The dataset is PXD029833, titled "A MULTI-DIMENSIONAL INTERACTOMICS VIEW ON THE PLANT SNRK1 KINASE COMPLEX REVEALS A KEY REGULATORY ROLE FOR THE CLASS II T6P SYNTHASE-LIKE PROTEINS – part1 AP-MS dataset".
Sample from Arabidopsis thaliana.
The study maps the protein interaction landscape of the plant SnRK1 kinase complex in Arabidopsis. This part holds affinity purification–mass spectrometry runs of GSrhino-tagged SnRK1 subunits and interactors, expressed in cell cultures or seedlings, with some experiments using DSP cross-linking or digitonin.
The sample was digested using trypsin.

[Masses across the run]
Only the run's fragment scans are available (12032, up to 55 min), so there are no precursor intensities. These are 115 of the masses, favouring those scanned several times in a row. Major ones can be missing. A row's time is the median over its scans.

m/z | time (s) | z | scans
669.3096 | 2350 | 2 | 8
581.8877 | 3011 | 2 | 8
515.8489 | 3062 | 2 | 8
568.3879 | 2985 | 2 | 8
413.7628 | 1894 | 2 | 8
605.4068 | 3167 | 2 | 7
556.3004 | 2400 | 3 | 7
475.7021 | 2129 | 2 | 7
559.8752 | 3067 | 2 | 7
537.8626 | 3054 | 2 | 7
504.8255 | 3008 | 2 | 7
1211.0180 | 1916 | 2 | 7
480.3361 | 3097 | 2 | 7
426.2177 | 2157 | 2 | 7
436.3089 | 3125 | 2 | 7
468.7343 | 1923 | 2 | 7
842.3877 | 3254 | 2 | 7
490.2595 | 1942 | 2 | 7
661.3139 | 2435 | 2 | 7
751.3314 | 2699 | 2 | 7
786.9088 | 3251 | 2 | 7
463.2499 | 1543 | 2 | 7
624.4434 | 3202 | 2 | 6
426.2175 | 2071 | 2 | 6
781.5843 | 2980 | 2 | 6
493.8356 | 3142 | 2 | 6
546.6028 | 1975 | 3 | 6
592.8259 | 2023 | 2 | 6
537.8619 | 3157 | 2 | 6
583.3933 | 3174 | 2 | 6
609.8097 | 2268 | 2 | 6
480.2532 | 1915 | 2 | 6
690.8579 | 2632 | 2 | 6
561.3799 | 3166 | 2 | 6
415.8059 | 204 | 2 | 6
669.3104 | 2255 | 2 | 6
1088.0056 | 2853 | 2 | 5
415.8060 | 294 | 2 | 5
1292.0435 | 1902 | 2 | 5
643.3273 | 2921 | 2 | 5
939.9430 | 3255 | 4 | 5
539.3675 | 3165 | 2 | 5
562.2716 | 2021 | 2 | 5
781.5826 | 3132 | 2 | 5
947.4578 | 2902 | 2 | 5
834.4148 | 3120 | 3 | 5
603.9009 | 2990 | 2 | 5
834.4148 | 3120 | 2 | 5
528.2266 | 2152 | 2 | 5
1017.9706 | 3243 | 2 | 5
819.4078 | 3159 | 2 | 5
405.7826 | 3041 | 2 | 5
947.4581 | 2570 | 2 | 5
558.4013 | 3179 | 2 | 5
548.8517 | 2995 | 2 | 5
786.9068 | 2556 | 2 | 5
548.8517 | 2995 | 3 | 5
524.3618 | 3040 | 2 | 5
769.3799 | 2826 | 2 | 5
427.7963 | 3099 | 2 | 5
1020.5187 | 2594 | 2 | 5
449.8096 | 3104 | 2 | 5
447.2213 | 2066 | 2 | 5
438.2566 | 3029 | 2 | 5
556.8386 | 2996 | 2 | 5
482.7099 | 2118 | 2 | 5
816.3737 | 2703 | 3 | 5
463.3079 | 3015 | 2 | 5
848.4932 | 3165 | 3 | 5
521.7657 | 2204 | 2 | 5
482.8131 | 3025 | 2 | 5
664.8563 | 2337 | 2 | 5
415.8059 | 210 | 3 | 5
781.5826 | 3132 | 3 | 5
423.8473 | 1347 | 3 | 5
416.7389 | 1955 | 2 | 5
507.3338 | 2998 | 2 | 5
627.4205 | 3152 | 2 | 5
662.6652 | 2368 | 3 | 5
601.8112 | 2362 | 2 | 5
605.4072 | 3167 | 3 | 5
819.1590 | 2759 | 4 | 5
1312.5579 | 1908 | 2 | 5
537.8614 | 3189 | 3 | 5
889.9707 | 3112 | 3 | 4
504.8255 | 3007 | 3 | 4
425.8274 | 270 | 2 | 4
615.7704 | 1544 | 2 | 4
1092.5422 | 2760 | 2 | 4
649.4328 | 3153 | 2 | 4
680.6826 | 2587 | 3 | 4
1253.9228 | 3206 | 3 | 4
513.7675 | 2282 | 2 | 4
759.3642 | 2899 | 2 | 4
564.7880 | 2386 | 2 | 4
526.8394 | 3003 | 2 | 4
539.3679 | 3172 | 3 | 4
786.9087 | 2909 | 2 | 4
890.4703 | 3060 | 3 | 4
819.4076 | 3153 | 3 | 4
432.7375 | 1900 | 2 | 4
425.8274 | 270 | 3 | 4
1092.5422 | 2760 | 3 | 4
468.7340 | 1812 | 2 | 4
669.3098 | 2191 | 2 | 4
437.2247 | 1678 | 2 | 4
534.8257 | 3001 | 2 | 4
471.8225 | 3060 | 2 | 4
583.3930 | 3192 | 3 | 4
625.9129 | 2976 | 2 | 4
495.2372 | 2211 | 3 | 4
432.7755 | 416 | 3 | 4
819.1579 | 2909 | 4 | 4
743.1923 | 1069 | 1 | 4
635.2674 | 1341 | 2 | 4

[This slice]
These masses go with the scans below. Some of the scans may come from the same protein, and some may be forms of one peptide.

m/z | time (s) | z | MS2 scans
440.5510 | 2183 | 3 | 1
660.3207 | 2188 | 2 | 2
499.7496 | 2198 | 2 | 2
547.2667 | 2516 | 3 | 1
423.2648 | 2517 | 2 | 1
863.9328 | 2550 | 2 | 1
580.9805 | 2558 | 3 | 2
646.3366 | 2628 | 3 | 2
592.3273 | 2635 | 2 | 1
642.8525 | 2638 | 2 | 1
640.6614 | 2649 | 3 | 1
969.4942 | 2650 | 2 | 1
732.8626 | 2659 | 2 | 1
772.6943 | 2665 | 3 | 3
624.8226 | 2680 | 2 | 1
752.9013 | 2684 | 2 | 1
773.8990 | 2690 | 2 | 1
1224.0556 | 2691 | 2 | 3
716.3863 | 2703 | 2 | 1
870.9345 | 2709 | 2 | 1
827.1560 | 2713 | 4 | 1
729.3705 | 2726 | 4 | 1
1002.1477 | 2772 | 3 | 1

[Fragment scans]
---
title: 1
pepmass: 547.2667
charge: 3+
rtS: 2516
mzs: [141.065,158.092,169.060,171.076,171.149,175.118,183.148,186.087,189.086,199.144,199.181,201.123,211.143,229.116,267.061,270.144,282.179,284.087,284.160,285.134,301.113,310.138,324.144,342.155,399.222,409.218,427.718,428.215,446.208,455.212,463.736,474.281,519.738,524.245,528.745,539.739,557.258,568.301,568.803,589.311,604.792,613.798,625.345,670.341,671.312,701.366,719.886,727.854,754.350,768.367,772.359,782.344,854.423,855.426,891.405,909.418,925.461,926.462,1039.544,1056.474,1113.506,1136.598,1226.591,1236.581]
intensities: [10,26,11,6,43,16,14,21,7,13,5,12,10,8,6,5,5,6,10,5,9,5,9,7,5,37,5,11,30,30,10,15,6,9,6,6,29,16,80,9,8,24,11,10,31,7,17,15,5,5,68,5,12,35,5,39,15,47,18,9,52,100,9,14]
Fragment assignments:
158.092  a2
169.060  b2-NH3
175.118  y1
186.087  b2
201.123  DL-CO internal
229.116  DL internal
284.087  b3-NH3
285.134  FH internal
301.113  b3
342.155  GFH internal
399.222  DLIG internal
409.218  y3
446.208  y7-H2O++
455.212  y7++
519.738  y8-H2O++
524.245  y4
528.745  y8++
557.258  y9++
604.792  y10-H2O++
613.798  y10++
670.341  y11++
671.312  y5
727.854  y12++
754.350  y6-H2O
772.359  y6
891.405  y7-H2O
909.418  y7
1113.506  y9
1226.591  y10
Rank 1: NADLIGFHTFDYAR (99%)

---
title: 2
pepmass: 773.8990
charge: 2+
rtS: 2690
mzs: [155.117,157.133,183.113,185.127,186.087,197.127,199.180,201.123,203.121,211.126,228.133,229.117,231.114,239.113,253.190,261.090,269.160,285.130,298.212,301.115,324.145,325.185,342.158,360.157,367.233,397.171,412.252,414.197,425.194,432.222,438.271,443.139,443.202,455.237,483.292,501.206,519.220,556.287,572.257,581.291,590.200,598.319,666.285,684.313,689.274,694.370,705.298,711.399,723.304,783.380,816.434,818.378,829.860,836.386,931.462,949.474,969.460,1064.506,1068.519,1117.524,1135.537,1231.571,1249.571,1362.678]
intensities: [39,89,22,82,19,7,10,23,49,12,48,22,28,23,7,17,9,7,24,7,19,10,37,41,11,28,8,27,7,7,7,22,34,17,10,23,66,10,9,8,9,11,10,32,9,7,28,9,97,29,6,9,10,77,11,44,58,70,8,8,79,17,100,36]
Fragment assignments:
157.133  a2
185.127  b2
186.087  NA internal
201.123  DL-CO internal
228.133  LN internal
229.117  DL internal
239.113  HT internal
298.212  b3
301.115  NAD internal
412.252  b4
414.197  LNAD internal
443.202  GFHT internal
455.237  IGFH internal
483.292  b5
501.206  y4-H2O
519.220  y4
581.291  b6-NH3
598.319  b6
666.285  y5
694.370  b7-NH3
705.298  y6-H2O
711.399  b7
723.304  y6
818.378  y7-H2O
836.386  y7
931.462  y8-H2O
949.474  y8
1064.506  y9
1117.524  y10-H2O
1135.537  y10
1231.571  y11-H2O
1249.571  y11
1362.678  y12
Rank 1: ALLNADLIGFHTFD (99%)

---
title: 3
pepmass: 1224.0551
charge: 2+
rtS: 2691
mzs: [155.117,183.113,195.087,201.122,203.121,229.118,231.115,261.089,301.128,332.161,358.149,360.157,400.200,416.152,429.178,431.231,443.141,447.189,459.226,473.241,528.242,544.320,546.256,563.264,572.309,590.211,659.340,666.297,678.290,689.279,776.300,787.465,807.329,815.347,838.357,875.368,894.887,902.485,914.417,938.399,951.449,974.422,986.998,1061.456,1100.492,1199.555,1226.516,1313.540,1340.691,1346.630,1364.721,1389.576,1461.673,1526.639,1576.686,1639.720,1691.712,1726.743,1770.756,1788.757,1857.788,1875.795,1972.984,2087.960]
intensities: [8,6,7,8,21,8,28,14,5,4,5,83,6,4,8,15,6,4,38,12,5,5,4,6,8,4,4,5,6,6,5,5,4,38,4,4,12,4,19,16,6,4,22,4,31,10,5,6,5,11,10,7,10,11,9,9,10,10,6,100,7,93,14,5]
Fragment assignments:
183.113  IS-H2O internal
201.122  IS internal
203.121  a2
229.118  EV internal
231.115  b2
261.089  ME internal
301.128  YH internal
332.161  a3
360.157  b3
400.200  y3
416.152  HDY internal
431.231  a4
443.141  PDDD internal
459.226  b4
473.241  MEVI internal
563.264  y4
572.309  b5
590.211  PDDDF internal
659.340  b6
678.290  y5
689.279  PDDDFV internal
815.347  y6
894.887  y14++
914.417  y7
938.399  y15++
1100.492  y8
1199.555  y9
1346.630  y10
1576.686  y12
1691.712  y13
1770.756  y14-H2O
1788.757  y14
1857.788  y15-H2O
1875.795  y15
2087.960  y17
Rank 1: VMEVISPDDDFVWVHDYHLM (99%)

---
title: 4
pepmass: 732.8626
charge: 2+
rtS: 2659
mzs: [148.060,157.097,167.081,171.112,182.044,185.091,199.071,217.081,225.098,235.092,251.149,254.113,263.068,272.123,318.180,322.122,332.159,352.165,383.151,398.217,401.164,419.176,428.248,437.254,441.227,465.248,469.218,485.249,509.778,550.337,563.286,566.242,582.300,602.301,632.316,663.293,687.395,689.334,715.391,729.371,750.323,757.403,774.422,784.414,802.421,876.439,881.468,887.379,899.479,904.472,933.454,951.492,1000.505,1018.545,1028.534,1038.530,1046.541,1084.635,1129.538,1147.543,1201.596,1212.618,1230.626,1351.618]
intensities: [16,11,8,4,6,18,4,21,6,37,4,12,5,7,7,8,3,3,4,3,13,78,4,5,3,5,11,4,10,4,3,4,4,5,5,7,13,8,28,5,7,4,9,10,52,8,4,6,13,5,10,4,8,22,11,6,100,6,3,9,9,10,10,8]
Fragment assignments:
148.060  y1
157.097  SP-CO internal
167.081  SP-H2O internal
171.112  b2
185.091  SP internal
217.081  y2-H2O
225.098  HS internal
235.092  y2
251.149  LH internal
254.113  PSS-H2O internal
272.123  PSS internal
318.180  b3
322.122  y3
332.159  SPF internal
352.165  GFF internal
398.217  FLH internal
401.164  y4-H2O
419.176  y4
437.254  a4
465.248  b4
469.218  HSPF internal
485.249  FLHS internal
566.242  y5
663.293  y6
687.395  a6
715.391  b6
750.323  y7
774.422  a7
784.414  b7-H2O
802.421  b7
881.468  b8-H2O
887.379  y8
899.479  b8
1018.545  a9
1028.534  b9-H2O
1046.541  b9
1129.538  y10-H2O
1147.543  y10
1212.618  b11-H2O
1230.626  b11
1351.618  y12
Rank 1: LGFFLHSPFPSSE (99%)

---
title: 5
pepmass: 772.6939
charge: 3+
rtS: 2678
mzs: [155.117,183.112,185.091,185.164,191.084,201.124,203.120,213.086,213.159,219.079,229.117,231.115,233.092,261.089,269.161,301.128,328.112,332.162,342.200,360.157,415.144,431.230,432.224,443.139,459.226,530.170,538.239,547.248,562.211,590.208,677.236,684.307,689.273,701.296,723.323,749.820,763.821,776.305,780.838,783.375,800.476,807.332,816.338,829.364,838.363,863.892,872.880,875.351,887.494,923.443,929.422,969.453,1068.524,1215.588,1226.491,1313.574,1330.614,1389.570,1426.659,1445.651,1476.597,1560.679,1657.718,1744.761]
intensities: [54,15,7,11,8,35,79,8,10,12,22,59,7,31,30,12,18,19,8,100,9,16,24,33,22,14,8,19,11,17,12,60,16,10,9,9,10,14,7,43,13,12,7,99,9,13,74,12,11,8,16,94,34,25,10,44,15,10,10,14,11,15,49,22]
Compared with scan 3, this peptide measures about 131.04 Da lighter. The peaks in common include that scan's b2, b3 and b4. Shifted by that mass: that scan's y3 to 269.161 (y2 here), y4 to 432.224 (y3 here), y5 to 547.248 (y4 here), y6 to 684.307 (y5 here), y7 to 783.375 (y6 here).
Fragment assignments:
183.112  IS-H2O internal
185.091  SP internal
185.164  VI-CO internal
201.124  IS internal
203.120  a2
213.086  PD internal
213.159  VI internal
229.117  EV internal
231.115  b2
233.092  ME-CO internal
261.089  ME internal
269.161  y2
301.128  YH internal
328.112  PDD internal
332.162  a3
342.200  EVI internal
360.157  b3
415.144  SPDD internal
431.230  a4
432.224  y3
443.139  PDDD internal
459.226  b4
538.239  WVHD internal
547.248  y4
590.208  PDDDF internal
684.307  y5
689.273  PDDDFV internal
723.323  y11++
780.838  y12++
783.375  y6
829.364  y13++
872.880  y14++
929.422  y15++
969.453  y7
1068.524  y8
1215.588  y9
1330.614  y10
1445.651  y11
1560.679  y12
1657.718  y13
1744.761  y14
Rank 1: VMEVISPDDDFVWVHDYHL (99%)

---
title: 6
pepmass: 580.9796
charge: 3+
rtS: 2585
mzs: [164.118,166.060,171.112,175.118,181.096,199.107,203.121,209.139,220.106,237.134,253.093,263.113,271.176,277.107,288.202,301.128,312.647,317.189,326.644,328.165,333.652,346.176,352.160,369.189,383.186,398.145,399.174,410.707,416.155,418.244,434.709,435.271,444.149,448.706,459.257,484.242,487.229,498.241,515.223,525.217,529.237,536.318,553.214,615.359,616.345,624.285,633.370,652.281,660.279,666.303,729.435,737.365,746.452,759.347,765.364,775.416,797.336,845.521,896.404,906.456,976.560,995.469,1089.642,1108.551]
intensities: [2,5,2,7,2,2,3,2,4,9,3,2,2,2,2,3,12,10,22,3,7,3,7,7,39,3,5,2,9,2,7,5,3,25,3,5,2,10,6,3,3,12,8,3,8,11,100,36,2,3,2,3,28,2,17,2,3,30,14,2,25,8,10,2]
Fragment assignments:
171.112  PT-CO internal
175.118  y1
181.096  PT-H2O internal
199.107  PT internal
209.139  a2
237.134  b2
253.093  HD internal
271.176  y2-NH3
288.202  y2
301.128  YH internal
317.189  y5++
326.644  b5++
328.165  PTF-H2O internal
346.176  PTF internal
352.160  b3
383.186  b6++
416.155  HDY internal
418.244  y3-NH3
435.271  y3
448.706  b7++
459.257  LPTF internal
487.229  a4
498.241  b8++
515.223  b4
529.237  DYHL internal
536.318  y4
553.214  HDYH internal
615.359  y5-H2O
616.345  y5-NH3
624.285  a5
633.370  y5
652.281  b5
737.365  a6
746.452  y6
765.364  b6
845.521  y7
896.404  b7
976.560  y8
995.469  b8
1089.642  y9
1108.551  b9
Rank 1: VHDYHLMVLPTFLR (99%)

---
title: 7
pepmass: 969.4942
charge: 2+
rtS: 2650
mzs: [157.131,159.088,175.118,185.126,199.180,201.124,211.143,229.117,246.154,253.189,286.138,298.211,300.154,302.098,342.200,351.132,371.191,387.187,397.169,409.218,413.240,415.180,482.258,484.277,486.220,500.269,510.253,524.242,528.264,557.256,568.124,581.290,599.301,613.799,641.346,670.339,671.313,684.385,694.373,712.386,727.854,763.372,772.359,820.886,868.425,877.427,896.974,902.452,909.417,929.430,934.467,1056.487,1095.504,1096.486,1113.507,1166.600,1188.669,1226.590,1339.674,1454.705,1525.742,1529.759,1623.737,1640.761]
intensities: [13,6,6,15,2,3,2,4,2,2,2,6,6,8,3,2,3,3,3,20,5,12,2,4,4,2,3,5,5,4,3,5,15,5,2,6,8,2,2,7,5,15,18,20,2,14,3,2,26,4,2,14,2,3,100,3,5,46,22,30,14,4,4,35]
Compared with scan 1, the neutral mass is about 298.20 Da heavier. Recurring here: scan 1's y6, y7, y9, y9++, y10, y10++, y11++ and y12++. Moved by the same mass: scan 1's b2 to 484.277 (b5 here), b3 to 599.301 (b6 here).
Fragment assignments:
157.131  a2
175.118  y1
185.126  b2
201.124  LN[Deamidated]-CO internal
229.117  LN[Deamidated] internal
246.154  y2
298.211  b3
300.154  LN[Deamidated]A internal
302.098  N[Deamidated]AD internal
342.200  LLN[Deamidated] internal
409.218  y3
413.240  b4
415.180  LN[Deamidated]AD internal
484.277  b5
524.242  y4
557.256  y9++
581.290  b6-H2O
599.301  b6
613.799  y10++
670.339  y11++
671.313  y5
684.385  a7
694.373  b7-H2O
712.386  b7
727.854  y12++
763.372  y13++
772.359  y6
820.886  y14++
868.425  y15-H2O++
877.427  y15++
909.417  y7
1056.487  y8
1095.504  y9-H2O
1096.486  y9-NH3
1113.507  y9
1226.590  y10
1339.674  y11
1454.705  y12
1525.742  y13
1529.759  b14
1623.737  y14-NH3
1640.761  y14
Rank 1: ALLN[Deamidated]ADLIGFHTFDYAR (99%)

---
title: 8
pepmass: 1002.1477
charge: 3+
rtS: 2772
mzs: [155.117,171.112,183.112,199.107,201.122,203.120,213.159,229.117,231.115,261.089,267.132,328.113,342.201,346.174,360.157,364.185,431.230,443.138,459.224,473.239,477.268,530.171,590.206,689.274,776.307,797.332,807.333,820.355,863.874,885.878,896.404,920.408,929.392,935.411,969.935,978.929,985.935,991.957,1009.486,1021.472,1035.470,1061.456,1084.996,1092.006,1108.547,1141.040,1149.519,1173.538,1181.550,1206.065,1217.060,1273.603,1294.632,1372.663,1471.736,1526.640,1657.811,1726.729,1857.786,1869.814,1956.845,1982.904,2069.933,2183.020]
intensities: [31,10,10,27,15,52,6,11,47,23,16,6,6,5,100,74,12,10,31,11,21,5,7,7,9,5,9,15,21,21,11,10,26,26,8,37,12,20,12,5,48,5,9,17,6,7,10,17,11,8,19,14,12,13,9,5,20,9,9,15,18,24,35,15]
Relative to scan 3, this peptide measures about 557.33 Da heavier. Shared peaks include scan 3's b2, b3 and b4. Moved by the same mass, divided by the ion's charge: that scan's y6 to 1372.663 (y11 here), y7 to 1471.736 (y12 here), y8 to 1657.811 (y13 here), y14++ to 1173.538 (y19++ here), y15++ to 1217.060 (y20++ here).
Fragment assignments:
203.120  a2
231.115  b2
267.132  y2
328.113  PDD internal
342.201  EVI internal
346.174  y3-H2O
360.157  b3
364.185  y3
431.230  a4
443.138  PDDD internal
459.224  b4
473.239  MEVI internal
477.268  y4
590.206  PDDDF internal
689.274  PDDDFV internal
1149.519  b19++
1173.538  y19++
1217.060  y20++
1273.603  y21++
1372.663  y11
1471.736  y12
1657.811  y13
Rank 1: VMEVISPDDDFVWVHDYHLMVLPTF (99%)

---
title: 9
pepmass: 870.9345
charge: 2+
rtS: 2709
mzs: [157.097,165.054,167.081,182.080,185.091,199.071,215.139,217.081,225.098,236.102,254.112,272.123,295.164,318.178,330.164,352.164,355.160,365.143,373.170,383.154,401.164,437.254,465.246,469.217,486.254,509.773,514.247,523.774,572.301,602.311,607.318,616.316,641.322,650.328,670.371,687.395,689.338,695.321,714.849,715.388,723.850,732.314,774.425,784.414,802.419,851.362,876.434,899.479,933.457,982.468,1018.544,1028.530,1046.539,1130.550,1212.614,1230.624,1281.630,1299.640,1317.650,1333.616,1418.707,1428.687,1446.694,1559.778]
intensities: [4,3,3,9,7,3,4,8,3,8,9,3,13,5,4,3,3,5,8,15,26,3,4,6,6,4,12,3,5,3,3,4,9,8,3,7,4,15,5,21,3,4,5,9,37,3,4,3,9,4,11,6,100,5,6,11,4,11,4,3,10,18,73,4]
Against scan 4, the neutral mass is about 276.14 Da heavier. Shared peaks include scan 4's b3, b4, b6, b7, b8, b9 and b11. Moved by the same mass: that scan's y4 to 695.321 (y6 here).
Fragment assignments:
157.097  SP-CO internal
167.081  SP-H2O internal
182.080  y1
185.091  SP internal
199.071  SE-H2O internal
217.081  SE internal
225.098  HS internal
254.112  PSS-H2O internal
272.123  PSS internal
295.164  y2
318.178  b3
330.164  SEI internal
352.164  GFF internal
401.164  PSSE internal
437.254  a4
465.246  b4
469.217  HSPF internal
514.247  PSSEI internal
523.774  b9++
572.301  b10++
650.328  b12-H2O++
687.395  a6
695.321  y6
714.849  b13-H2O++
715.388  b6
723.850  b13++
774.425  a7
784.414  b7-H2O
802.419  b7
899.479  b8
1018.544  a9
1028.530  b9-H2O
1046.539  b9
1212.614  b11-H2O
1230.624  b11
1299.640  b12-H2O
1317.650  b12
1418.707  a13
1428.687  b13-H2O
1446.694  b13
1559.778  b14
Rank 1: LGFFLHSPFPSSEIY (99%)

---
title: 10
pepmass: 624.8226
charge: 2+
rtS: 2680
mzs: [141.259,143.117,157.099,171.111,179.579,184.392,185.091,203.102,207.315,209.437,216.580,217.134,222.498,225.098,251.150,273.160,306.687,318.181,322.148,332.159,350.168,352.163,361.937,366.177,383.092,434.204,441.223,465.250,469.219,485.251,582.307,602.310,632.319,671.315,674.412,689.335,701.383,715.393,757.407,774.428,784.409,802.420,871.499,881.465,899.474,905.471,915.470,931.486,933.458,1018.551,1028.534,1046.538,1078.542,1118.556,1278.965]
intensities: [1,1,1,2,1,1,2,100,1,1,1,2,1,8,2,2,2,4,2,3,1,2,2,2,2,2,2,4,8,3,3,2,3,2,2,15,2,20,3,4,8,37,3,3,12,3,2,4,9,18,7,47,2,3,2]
Compared with scan 4, the neutral mass is about 216.08 Da lighter. Shared peaks include that scan's b2, b3, b4, b6, b7, b8 and b9. Moved by the same mass: scan 4's y4 to 203.102 (y2 here), y5 to 350.168 (y3 here), y8 to 671.315 (y6 here).
Fragment assignments:
143.117  a2
171.111  b2
185.091  y2-H2O
203.102  y2
225.098  HS internal
251.150  LH internal
318.181  b3
322.148  HSP internal
332.159  y3-H2O
350.168  y3
352.163  GFF internal
465.250  b4
469.219  HSPF internal
485.251  FLHS internal
671.315  y6
715.393  b6
774.428  a7
784.409  y7
802.420  b7
881.465  b8-H2O
899.474  b8
1018.551  a9
1028.534  b9-H2O
1046.538  b9
1078.542  y9
Rank 1: LGFFLHSPFPS (99%)

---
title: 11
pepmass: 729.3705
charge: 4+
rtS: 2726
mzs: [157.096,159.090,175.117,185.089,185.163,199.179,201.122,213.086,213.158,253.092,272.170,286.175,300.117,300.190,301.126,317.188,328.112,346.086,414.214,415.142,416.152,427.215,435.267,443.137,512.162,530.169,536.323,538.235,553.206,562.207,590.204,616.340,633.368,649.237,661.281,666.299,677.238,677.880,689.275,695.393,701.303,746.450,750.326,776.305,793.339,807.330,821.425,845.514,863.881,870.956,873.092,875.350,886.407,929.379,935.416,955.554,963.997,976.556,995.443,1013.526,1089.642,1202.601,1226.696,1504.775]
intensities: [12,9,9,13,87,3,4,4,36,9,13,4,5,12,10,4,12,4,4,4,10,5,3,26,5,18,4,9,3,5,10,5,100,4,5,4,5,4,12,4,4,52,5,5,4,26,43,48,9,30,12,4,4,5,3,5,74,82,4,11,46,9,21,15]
Against scan 6, this peptide measures about 1173.54 Da heavier. Recurring here: scan 6's y1, y3, y5, y5++, y6, y7, y8 and y9.
Fragment assignments:
157.096  SP-CO internal
159.090  imm(W)
175.117  y1
185.089  SP internal
185.163  a2
201.122  IS internal
213.086  PD internal
213.158  b2
253.092  HD internal
300.117  SPD internal
300.190  b3
301.126  YH internal
317.188  y5++
328.112  PDD internal
346.086  DDD internal
415.142  SPDD internal
416.152  HDY internal
435.267  y3
443.137  PDDD internal
538.235  WVHD internal
553.206  HDYH internal
590.204  PDDDF internal
616.340  y5-NH3
633.368  y5
689.275  PDDDFV internal
695.393  y11++
746.450  y6
821.425  y13++
845.514  y7
870.956  y14++
963.997  y15++
976.556  y8
1013.526  y16++
1089.642  y9
1226.696  y10
1504.775  y12
Rank 1: VISPDDDFVWVHDYHLMVLPTFLR (99%)

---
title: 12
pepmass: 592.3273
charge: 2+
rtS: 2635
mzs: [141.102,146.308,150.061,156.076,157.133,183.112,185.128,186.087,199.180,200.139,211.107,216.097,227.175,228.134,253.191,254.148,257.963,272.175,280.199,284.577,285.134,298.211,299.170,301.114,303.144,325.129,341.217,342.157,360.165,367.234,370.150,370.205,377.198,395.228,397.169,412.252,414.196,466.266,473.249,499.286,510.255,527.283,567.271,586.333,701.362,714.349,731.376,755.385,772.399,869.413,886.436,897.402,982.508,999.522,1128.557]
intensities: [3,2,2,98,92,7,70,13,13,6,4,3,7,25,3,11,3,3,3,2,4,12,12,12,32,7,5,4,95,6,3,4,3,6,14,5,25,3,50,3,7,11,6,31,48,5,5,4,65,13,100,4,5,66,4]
Against scan 2, this peptide measures about 363.14 Da lighter. Recurring here: that scan's b2, b3 and b4. Shifted by that mass: that scan's y4 to 156.076 (y1 here), y5 to 303.144 (y2 here), y6 to 360.165 (y3 here), y7 to 473.249 (y4 here), y8 to 586.333 (y5 here).
Fragment assignments:
156.076  y1
157.133  a2
185.128  b2
186.087  NA internal
199.180  LL-CO internal
200.139  LN-CO internal
227.175  LL internal
228.134  LN internal
280.199  b3-H2O
285.134  y2-H2O
298.211  b3
299.170  LNA internal
301.114  NAD internal
303.144  y2
341.217  LLN internal
342.157  y3-H2O
360.165  y3
395.228  b4-NH3
412.252  b4
414.196  LNAD internal
466.266  b5-NH3
473.249  y4
586.333  y5
701.362  y6
772.399  y7
869.413  y8-NH3
886.436  y8
999.522  y9
Rank 1: ALLNADLIGFH (99%)

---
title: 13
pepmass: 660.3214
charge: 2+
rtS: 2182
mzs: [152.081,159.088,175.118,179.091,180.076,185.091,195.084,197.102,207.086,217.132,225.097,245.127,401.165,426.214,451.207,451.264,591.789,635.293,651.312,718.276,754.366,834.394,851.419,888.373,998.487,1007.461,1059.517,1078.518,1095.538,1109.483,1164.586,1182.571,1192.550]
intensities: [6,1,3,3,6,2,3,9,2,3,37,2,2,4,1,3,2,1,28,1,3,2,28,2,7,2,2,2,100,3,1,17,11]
Fragment assignments:
175.118  y1
185.091  SP internal
197.102  a2
207.086  b2-H2O
217.132  PF-CO internal
225.097  b2
245.127  PF internal
401.165  PSSE internal
426.214  y7++
451.207  b4-H2O
451.264  y3
591.789  y10++
635.293  b6-H2O
651.312  parent-H2O++
754.366  y6
834.394  y7-NH3
851.419  y7
998.487  y8
1078.518  y9-NH3
1095.538  y9
1182.571  y10
Rank 1: HSPFPSSEIYR (99%)

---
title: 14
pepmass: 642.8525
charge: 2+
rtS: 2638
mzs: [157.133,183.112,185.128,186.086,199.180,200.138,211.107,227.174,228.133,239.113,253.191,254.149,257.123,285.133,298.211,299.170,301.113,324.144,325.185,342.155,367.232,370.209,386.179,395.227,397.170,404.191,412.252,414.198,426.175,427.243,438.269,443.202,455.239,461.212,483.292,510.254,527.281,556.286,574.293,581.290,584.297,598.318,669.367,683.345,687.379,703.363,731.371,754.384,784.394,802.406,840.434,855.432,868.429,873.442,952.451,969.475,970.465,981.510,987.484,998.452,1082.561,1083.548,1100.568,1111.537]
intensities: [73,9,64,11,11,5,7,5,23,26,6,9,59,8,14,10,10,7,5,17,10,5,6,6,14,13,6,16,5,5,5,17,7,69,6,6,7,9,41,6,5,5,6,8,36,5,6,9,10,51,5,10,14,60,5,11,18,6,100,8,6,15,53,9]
Against scan 12, the neutral mass is about 101.05 Da heavier. Shared peaks include that scan's b2, b3 and b4. Shifted by that mass: that scan's y1 to 257.123 (y2 here), y2 to 404.191 (y3 here), y3 to 461.212 (y4 here), y4 to 574.293 (y5 here), y5 to 687.379 (y6 here).
Fragment assignments:
157.133  a2
185.128  b2
186.086  NA internal
199.180  LL-CO internal
200.138  LN-CO internal
227.174  LL internal
228.133  LN internal
239.113  y2-H2O
257.123  y2
285.133  FH internal
298.211  b3
299.170  LNA internal
301.113  NAD internal
342.155  GFH internal
386.179  y3-H2O
395.227  b4-NH3
404.191  y3
412.252  b4
414.198  LNAD internal
443.202  y4-H2O
455.239  IGFH internal
461.212  y4
483.292  b5
556.286  y5-H2O
574.293  y5
581.290  b6-NH3
598.318  b6
669.367  y6-H2O
687.379  y6
784.394  y7-H2O
802.406  y7
855.432  y8-H2O
873.442  y8
969.475  y9-H2O
970.465  y9-NH3
987.484  y9
1082.561  y10-H2O
1083.548  y10-NH3
1100.568  y10
Rank 1: ALLNADLIGFHT (99%)

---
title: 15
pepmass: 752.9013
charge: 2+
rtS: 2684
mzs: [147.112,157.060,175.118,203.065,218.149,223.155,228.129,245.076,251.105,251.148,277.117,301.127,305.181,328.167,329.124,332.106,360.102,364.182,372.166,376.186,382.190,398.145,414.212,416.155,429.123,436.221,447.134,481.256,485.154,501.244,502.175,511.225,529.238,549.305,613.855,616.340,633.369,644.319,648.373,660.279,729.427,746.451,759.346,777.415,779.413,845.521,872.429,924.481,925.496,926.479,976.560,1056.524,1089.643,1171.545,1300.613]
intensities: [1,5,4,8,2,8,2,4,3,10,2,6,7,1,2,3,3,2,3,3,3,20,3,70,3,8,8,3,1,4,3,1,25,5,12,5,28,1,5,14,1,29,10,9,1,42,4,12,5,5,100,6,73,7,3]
Compared with scan 6, this peptide measures about 236.13 Da lighter. The peaks in common include that scan's y1, y5, y6, y7, y8 and y9. Shifted by that mass: that scan's b5 to 416.155 (b3 here), b6 to 529.238 (b4 here), b7 to 660.279 (b5 here), b8 to 759.346 (b6 here), b9 to 872.429 (b7 here).
Fragment assignments:
175.118  y1
223.155  HL-CO internal
251.105  a2
251.148  HL internal
301.127  YH internal
382.190  HLM internal
398.145  b3-H2O
414.212  YHL internal
416.155  b3
481.256  HLMV internal
501.244  a4
511.225  b4-H2O
529.238  b4
613.855  y10++
616.340  y5-NH3
633.369  y5
660.279  b5
729.427  y6-NH3
746.451  y6
759.346  b6
845.521  y7
872.429  b7
976.560  y8
1089.643  y9
Rank 1: DYHLMVLPTFLR (99%)

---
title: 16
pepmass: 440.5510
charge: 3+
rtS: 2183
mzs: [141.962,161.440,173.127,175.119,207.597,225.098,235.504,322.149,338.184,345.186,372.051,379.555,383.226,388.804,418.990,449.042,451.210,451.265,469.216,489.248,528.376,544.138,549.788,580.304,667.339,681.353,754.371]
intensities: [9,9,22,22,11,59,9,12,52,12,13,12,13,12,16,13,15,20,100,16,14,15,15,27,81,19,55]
Same neutral mass as scan 13, at another charge and at about the same time. Shared peaks include that scan's b2, y1, y3 and y6.
Fragment assignments:
175.119  y1
225.098  b2
322.149  b3
338.184  y2
451.210  b4-H2O
451.265  y3
469.216  b4
580.304  y4
667.339  y5
754.371  y6
Rank 1: HSPFPSSEIYR (99%)

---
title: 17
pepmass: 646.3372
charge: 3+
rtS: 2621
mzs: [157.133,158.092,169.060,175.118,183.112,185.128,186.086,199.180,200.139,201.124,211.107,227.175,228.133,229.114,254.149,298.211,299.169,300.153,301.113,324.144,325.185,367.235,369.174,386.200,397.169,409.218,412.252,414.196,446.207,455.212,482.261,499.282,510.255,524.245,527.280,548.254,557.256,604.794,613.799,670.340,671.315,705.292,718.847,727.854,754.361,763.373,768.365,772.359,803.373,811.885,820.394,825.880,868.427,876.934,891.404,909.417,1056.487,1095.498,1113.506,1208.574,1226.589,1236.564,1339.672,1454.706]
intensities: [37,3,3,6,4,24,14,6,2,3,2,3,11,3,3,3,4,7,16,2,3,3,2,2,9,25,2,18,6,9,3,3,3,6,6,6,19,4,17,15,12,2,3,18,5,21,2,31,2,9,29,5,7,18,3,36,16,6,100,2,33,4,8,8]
Compared with scan 7, this peptide measures about 0.98 Da lighter. The peaks in common include that scan's y9++, y10, y10++, y11, y11++, y12, y12++ and y13++. Shifted by that mass, divided by the ion's charge: that scan's b4 to 412.252, y14++ to 820.394, y15++ to 876.934.
Fragment assignments:
157.133  a2
158.092  y1-NH3
175.118  y1
185.128  b2
186.086  NA internal
199.180  LL-CO internal
200.139  LN-CO internal
227.175  LL internal
228.133  LN internal
298.211  b3
299.169  LNA internal
300.153  ADL internal
301.113  NAD internal
409.218  y3
412.252  b4
414.196  LNAD internal
446.207  y7-H2O++
455.212  y7++
524.245  y4
548.254  y9-H2O++
557.256  y9++
604.794  y10-H2O++
613.799  y10++
670.340  y11++
671.315  y5
718.847  y12-H2O++
727.854  y12++
763.373  y13++
772.359  y6
811.885  y14-NH3++
820.394  y14++
868.427  y15-NH3++
876.934  y15++
891.404  y7-H2O
909.417  y7
1056.487  y8
1095.498  y9-H2O
1113.506  y9
1208.574  y10-H2O
1226.589  y10
1339.672  y11
1454.706  y12
Rank 1: ALLNADLIGFHTFDYAR (99%)

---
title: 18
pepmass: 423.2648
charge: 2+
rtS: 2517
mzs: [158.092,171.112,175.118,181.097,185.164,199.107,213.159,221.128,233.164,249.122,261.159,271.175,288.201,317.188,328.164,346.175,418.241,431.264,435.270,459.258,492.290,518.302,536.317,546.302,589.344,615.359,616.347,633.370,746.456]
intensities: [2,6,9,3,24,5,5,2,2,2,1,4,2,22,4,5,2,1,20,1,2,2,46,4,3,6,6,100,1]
Compared with scan 15, the neutral mass is about 659.27 Da lighter. Shared peaks include scan 15's y1, y5 and y6. Moved by the same mass: scan 15's b7 to 213.159 (b2 here).
Fragment assignments:
158.092  y1-NH3
171.112  PT-CO internal
175.118  y1
181.097  PT-H2O internal
185.164  a2
199.107  PT internal
213.159  b2
221.128  TF-CO internal
233.164  FL-CO internal
249.122  TF internal
261.159  FL internal
271.175  y2-NH3
288.201  y2
317.188  y5++
328.164  PTF-H2O internal
346.175  PTF internal
418.241  y3-NH3
435.270  y3
459.258  LPTF internal
518.302  y4-H2O
536.317  y4
615.359  y5-H2O
616.347  y5-NH3
633.370  y5
746.456  y6
Rank 1: VLPTFLR (99%)

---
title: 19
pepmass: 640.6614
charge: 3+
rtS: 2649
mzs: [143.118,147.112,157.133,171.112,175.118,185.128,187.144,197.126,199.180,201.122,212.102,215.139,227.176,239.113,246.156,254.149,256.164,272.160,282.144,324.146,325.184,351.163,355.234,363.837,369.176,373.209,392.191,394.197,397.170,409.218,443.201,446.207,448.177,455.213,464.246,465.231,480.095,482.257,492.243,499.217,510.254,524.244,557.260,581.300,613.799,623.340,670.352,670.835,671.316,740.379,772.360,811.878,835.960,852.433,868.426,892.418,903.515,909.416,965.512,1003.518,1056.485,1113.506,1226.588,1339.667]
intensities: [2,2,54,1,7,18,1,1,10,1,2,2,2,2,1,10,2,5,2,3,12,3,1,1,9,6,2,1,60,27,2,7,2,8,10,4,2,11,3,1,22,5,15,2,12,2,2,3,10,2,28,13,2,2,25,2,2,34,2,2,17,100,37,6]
Compared with scan 17, this peptide measures about 17.03 Da lighter. Recurring here: that scan's y7, y7++, y8, y9, y9++, y10, y10++ and y11. Shifted by that mass, divided by the ion's charge: that scan's y14++ to 811.878, y15++ to 868.426.
Fragment assignments:
143.118  IG-CO internal
157.133  a2
171.112  IG internal
175.118  y1
185.128  b2
199.180  LL-CO internal
227.176  LL internal
239.113  HT internal
246.156  y2
282.144  LN[Ammonia-loss]A internal
392.191  y3-NH3
397.170  LN[Ammonia-loss]AD internal
409.218  y3
443.201  GFHT internal
446.207  y7-H2O++
455.213  y7++
524.244  y4
557.260  y9++
613.799  y10++
671.316  y5
772.360  y6
811.878  y14++
868.426  y15++
909.416  y7
1056.485  y8
1113.506  y9
1226.588  y10
1339.667  y11
Rank 1: ALLN[Ammonia-loss]ADLIGFHTFDYAR (70%)

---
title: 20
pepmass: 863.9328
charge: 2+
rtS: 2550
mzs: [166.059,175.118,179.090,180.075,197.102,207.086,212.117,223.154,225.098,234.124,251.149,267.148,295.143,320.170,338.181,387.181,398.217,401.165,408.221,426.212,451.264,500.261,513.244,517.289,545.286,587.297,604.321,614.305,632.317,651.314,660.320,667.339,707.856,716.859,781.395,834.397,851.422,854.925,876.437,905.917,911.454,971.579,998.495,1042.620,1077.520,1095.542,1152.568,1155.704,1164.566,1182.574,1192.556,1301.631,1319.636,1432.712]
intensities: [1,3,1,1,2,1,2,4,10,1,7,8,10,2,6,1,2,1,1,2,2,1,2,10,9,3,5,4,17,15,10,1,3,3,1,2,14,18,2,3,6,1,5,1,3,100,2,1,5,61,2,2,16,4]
Relative to scan 16, the neutral mass is about 407.22 Da heavier. The peaks in common include that scan's y1, y2, y3 and y5. Shifted by that mass: scan 16's b2 to 632.317 (b5 here), b4 to 876.437 (b7 here).
Fragment assignments:
175.118  y1
197.102  HS-CO internal
207.086  HS-H2O internal
223.154  LH-CO internal
225.098  HS internal
251.149  LH internal
267.148  a2
295.143  b2
320.170  y2-H2O
338.181  y2
398.217  FLH internal
401.165  PSSE internal
426.212  y7++
451.264  y3
517.289  a4
545.286  b4
604.321  a5
614.305  b5-H2O
632.317  b5
651.314  y11-H2O++
660.320  y11++
667.339  y5
707.856  y12-H2O++
716.859  y12++
781.395  y13-H2O++
834.397  y7-NH3
851.422  y7
854.925  parent-H2O++
876.437  b7
998.495  y8
1095.542  y9
1164.566  y10-H2O
1182.574  y10
1301.631  y11-H2O
1319.636  y11
1432.712  y12
Rank 1: FFLHSPFPSSEIYR (99%)

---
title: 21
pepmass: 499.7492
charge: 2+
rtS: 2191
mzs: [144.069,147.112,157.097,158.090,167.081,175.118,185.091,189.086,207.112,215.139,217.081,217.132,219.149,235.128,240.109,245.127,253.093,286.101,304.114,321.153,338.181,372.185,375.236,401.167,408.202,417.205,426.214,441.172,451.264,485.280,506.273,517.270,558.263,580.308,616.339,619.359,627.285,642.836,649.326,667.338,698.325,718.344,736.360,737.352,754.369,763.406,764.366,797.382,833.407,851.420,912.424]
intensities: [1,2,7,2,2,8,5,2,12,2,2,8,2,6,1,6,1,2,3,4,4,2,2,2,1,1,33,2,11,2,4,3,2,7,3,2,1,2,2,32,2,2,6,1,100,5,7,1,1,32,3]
Compared with scan 13, this peptide measures about 321.14 Da lighter. Shared peaks include that scan's y1, y3, y6, y7 and y7++.
Fragment assignments:
157.097  PS-CO internal
158.090  y1-NH3
167.081  PS-H2O internal
175.118  y1
185.091  PS internal
189.086  SE-CO internal
217.081  SE internal
217.132  a2
245.127  b2
286.101  SSE-H2O internal
304.114  SSE internal
321.153  y2-NH3
338.181  y2
401.167  PSSE internal
417.205  y7-H2O++
426.214  y7++
451.264  y3
580.308  y4
649.326  y5-H2O
667.338  y5
736.360  y6-H2O
754.369  y6
833.407  y7-H2O
851.420  y7
Rank 1: FPSSEIYR (99%)

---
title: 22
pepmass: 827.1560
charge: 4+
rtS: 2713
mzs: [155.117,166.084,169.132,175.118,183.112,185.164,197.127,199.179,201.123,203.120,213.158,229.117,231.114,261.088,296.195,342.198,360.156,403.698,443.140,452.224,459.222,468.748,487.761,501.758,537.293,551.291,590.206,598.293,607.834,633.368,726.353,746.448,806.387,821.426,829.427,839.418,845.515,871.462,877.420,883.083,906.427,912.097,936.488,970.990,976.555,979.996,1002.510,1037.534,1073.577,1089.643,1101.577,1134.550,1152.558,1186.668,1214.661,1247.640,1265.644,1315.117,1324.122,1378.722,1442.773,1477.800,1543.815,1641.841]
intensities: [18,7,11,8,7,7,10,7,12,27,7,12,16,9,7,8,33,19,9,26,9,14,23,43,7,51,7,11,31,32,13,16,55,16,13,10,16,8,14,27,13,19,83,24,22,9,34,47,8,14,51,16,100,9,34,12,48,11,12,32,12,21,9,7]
Compared with scan 8, the neutral mass is about 301.17 Da heavier. Shared peaks include that scan's b2, b3 and b4. Shifted by that mass, divided by the ion's charge: that scan's y19++ to 1324.122 (y21++ here).
Fragment assignments:
175.118  y1
203.120  a2
231.114  b2
342.198  EVI internal
360.156  b3
443.140  PDDD internal
459.222  b4
590.206  PDDDF internal
633.368  y5
746.448  y6
821.426  y13++
845.515  y7
883.083  y21+++
912.097  y22+++
970.990  y15-H2O++
976.555  y8
979.996  y15++
1089.643  y9
1315.117  y21-H2O++
1324.122  y21++
1641.841  y13
Rank 1: VMEVISPDDDFVW[Dioxidation]VHDYHLMVLPTFLR (85%)

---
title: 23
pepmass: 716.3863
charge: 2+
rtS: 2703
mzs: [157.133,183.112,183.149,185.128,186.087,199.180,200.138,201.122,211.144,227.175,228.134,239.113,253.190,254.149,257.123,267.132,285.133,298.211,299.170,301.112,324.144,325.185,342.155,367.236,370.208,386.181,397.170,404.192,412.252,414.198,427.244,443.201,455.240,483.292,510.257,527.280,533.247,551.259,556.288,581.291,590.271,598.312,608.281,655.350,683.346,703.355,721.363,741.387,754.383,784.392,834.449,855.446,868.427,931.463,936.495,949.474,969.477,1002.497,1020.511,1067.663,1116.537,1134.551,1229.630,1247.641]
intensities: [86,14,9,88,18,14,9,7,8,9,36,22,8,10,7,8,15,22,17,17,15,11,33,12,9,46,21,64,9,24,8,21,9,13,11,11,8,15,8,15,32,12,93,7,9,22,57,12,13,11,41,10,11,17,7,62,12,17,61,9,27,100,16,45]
Relative to scan 2, the neutral mass is about 115.03 Da lighter. The peaks in common include that scan's b2, b3, b4, b5 and b6. Shifted by that mass: scan 2's y4 to 404.192 (y3 here), y5 to 551.259 (y4 here), y6 to 608.281 (y5 here), y7 to 721.363 (y6 here), y8 to 834.449 (y7 here).
Fragment assignments:
157.133  a2
185.128  b2
186.087  NA internal
199.180  LL-CO internal
200.138  LN-CO internal
227.175  LL internal
228.134  LN internal
239.113  HT internal
267.132  y2
285.133  FH internal
298.211  b3
299.170  LNA internal
301.112  NAD internal
342.155  GFH internal
386.181  y3-H2O
404.192  y3
412.252  b4
414.198  LNAD internal
443.201  GFHT internal
455.240  IGFH internal
483.292  b5
533.247  y4-H2O
551.259  y4
581.291  b6-NH3
590.271  y5-H2O
598.312  b6
608.281  y5
703.355  y6-H2O
721.363  y6
834.449  y7
931.463  y8-H2O
949.474  y8
1002.497  y9-H2O
1020.511  y9
1116.537  y10-H2O
1134.551  y10
1229.630  y11-H2O
1247.641  y11
Rank 1: ALLNADLIGFHTF (99%)

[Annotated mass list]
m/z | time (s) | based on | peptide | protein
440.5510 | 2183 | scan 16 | HSPFPSSEIYR | TPS5 (or a close relative)
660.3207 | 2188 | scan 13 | HSPFPSSEIYR | TPS5 (or a close relative)
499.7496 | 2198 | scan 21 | FPSSEIYR | TPS5 (or a close relative)
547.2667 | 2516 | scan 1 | NADLIGFHTFDYAR | TPS5
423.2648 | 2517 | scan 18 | VLPTFLR | TPS5 (or a close relative)
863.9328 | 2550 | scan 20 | FFLHSPFPSSEIYR | TPS5 (or a close relative)
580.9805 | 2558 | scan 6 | VHDYHLMVLPTFLR | TPS5
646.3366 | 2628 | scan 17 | ALLNADLIGFHTFDYAR | TPS5
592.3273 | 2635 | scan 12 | ALLNADLIGFH | TPS5
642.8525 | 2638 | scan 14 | ALLNADLIGFHT | TPS5
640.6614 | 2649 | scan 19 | ALLN[Ammonia-loss]ADLIGFHTFDYAR (uncertain) | TPS5, if the peptide is right
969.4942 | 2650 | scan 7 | ALLN[Deamidated]ADLIGFHTFDYAR | TPS5
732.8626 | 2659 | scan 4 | LGFFLHSPFPSSE | TPS5 (or a close relative)
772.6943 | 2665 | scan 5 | VMEVISPDDDFVWVHDYHL | TPS5
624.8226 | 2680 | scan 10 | LGFFLHSPFPS | TPS5 (or a close relative)
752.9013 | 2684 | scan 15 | DYHLMVLPTFLR | TPS5 (or a close relative)
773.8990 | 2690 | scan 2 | ALLNADLIGFHTFD | TPS5
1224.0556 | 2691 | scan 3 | VMEVISPDDDFVWVHDYHLM | TPS5
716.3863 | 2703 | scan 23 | ALLNADLIGFHTF | TPS5
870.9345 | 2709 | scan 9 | LGFFLHSPFPSSEIY | TPS5 (or a close relative)
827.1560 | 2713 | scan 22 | VMEVISPDDDFVW[Dioxidation]VHDYHLMVLPTFLR | TPS5
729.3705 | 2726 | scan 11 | VISPDDDFVWVHDYHLMVLPTFLR | TPS5
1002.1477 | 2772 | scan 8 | VMEVISPDDDFVWVHDYHLMVLPTF | TPS5

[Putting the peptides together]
- Scans 1, 2, 3, 4, 5, 6, 7, 8, 9, 10, 11, 12, 13, 14, 15, 16, 17, 18, 20, 21, 22 and 23: 20 peptides of Alpha,alpha-trehalose-phosphate synthase [UDP-forming] 5 (TPS5, O23617). These scans cover residues 191-217, 225-240 and 251-267 of its 862 residues. 8 of the peptides could also come from a close relative. Scan 19 may belong here too.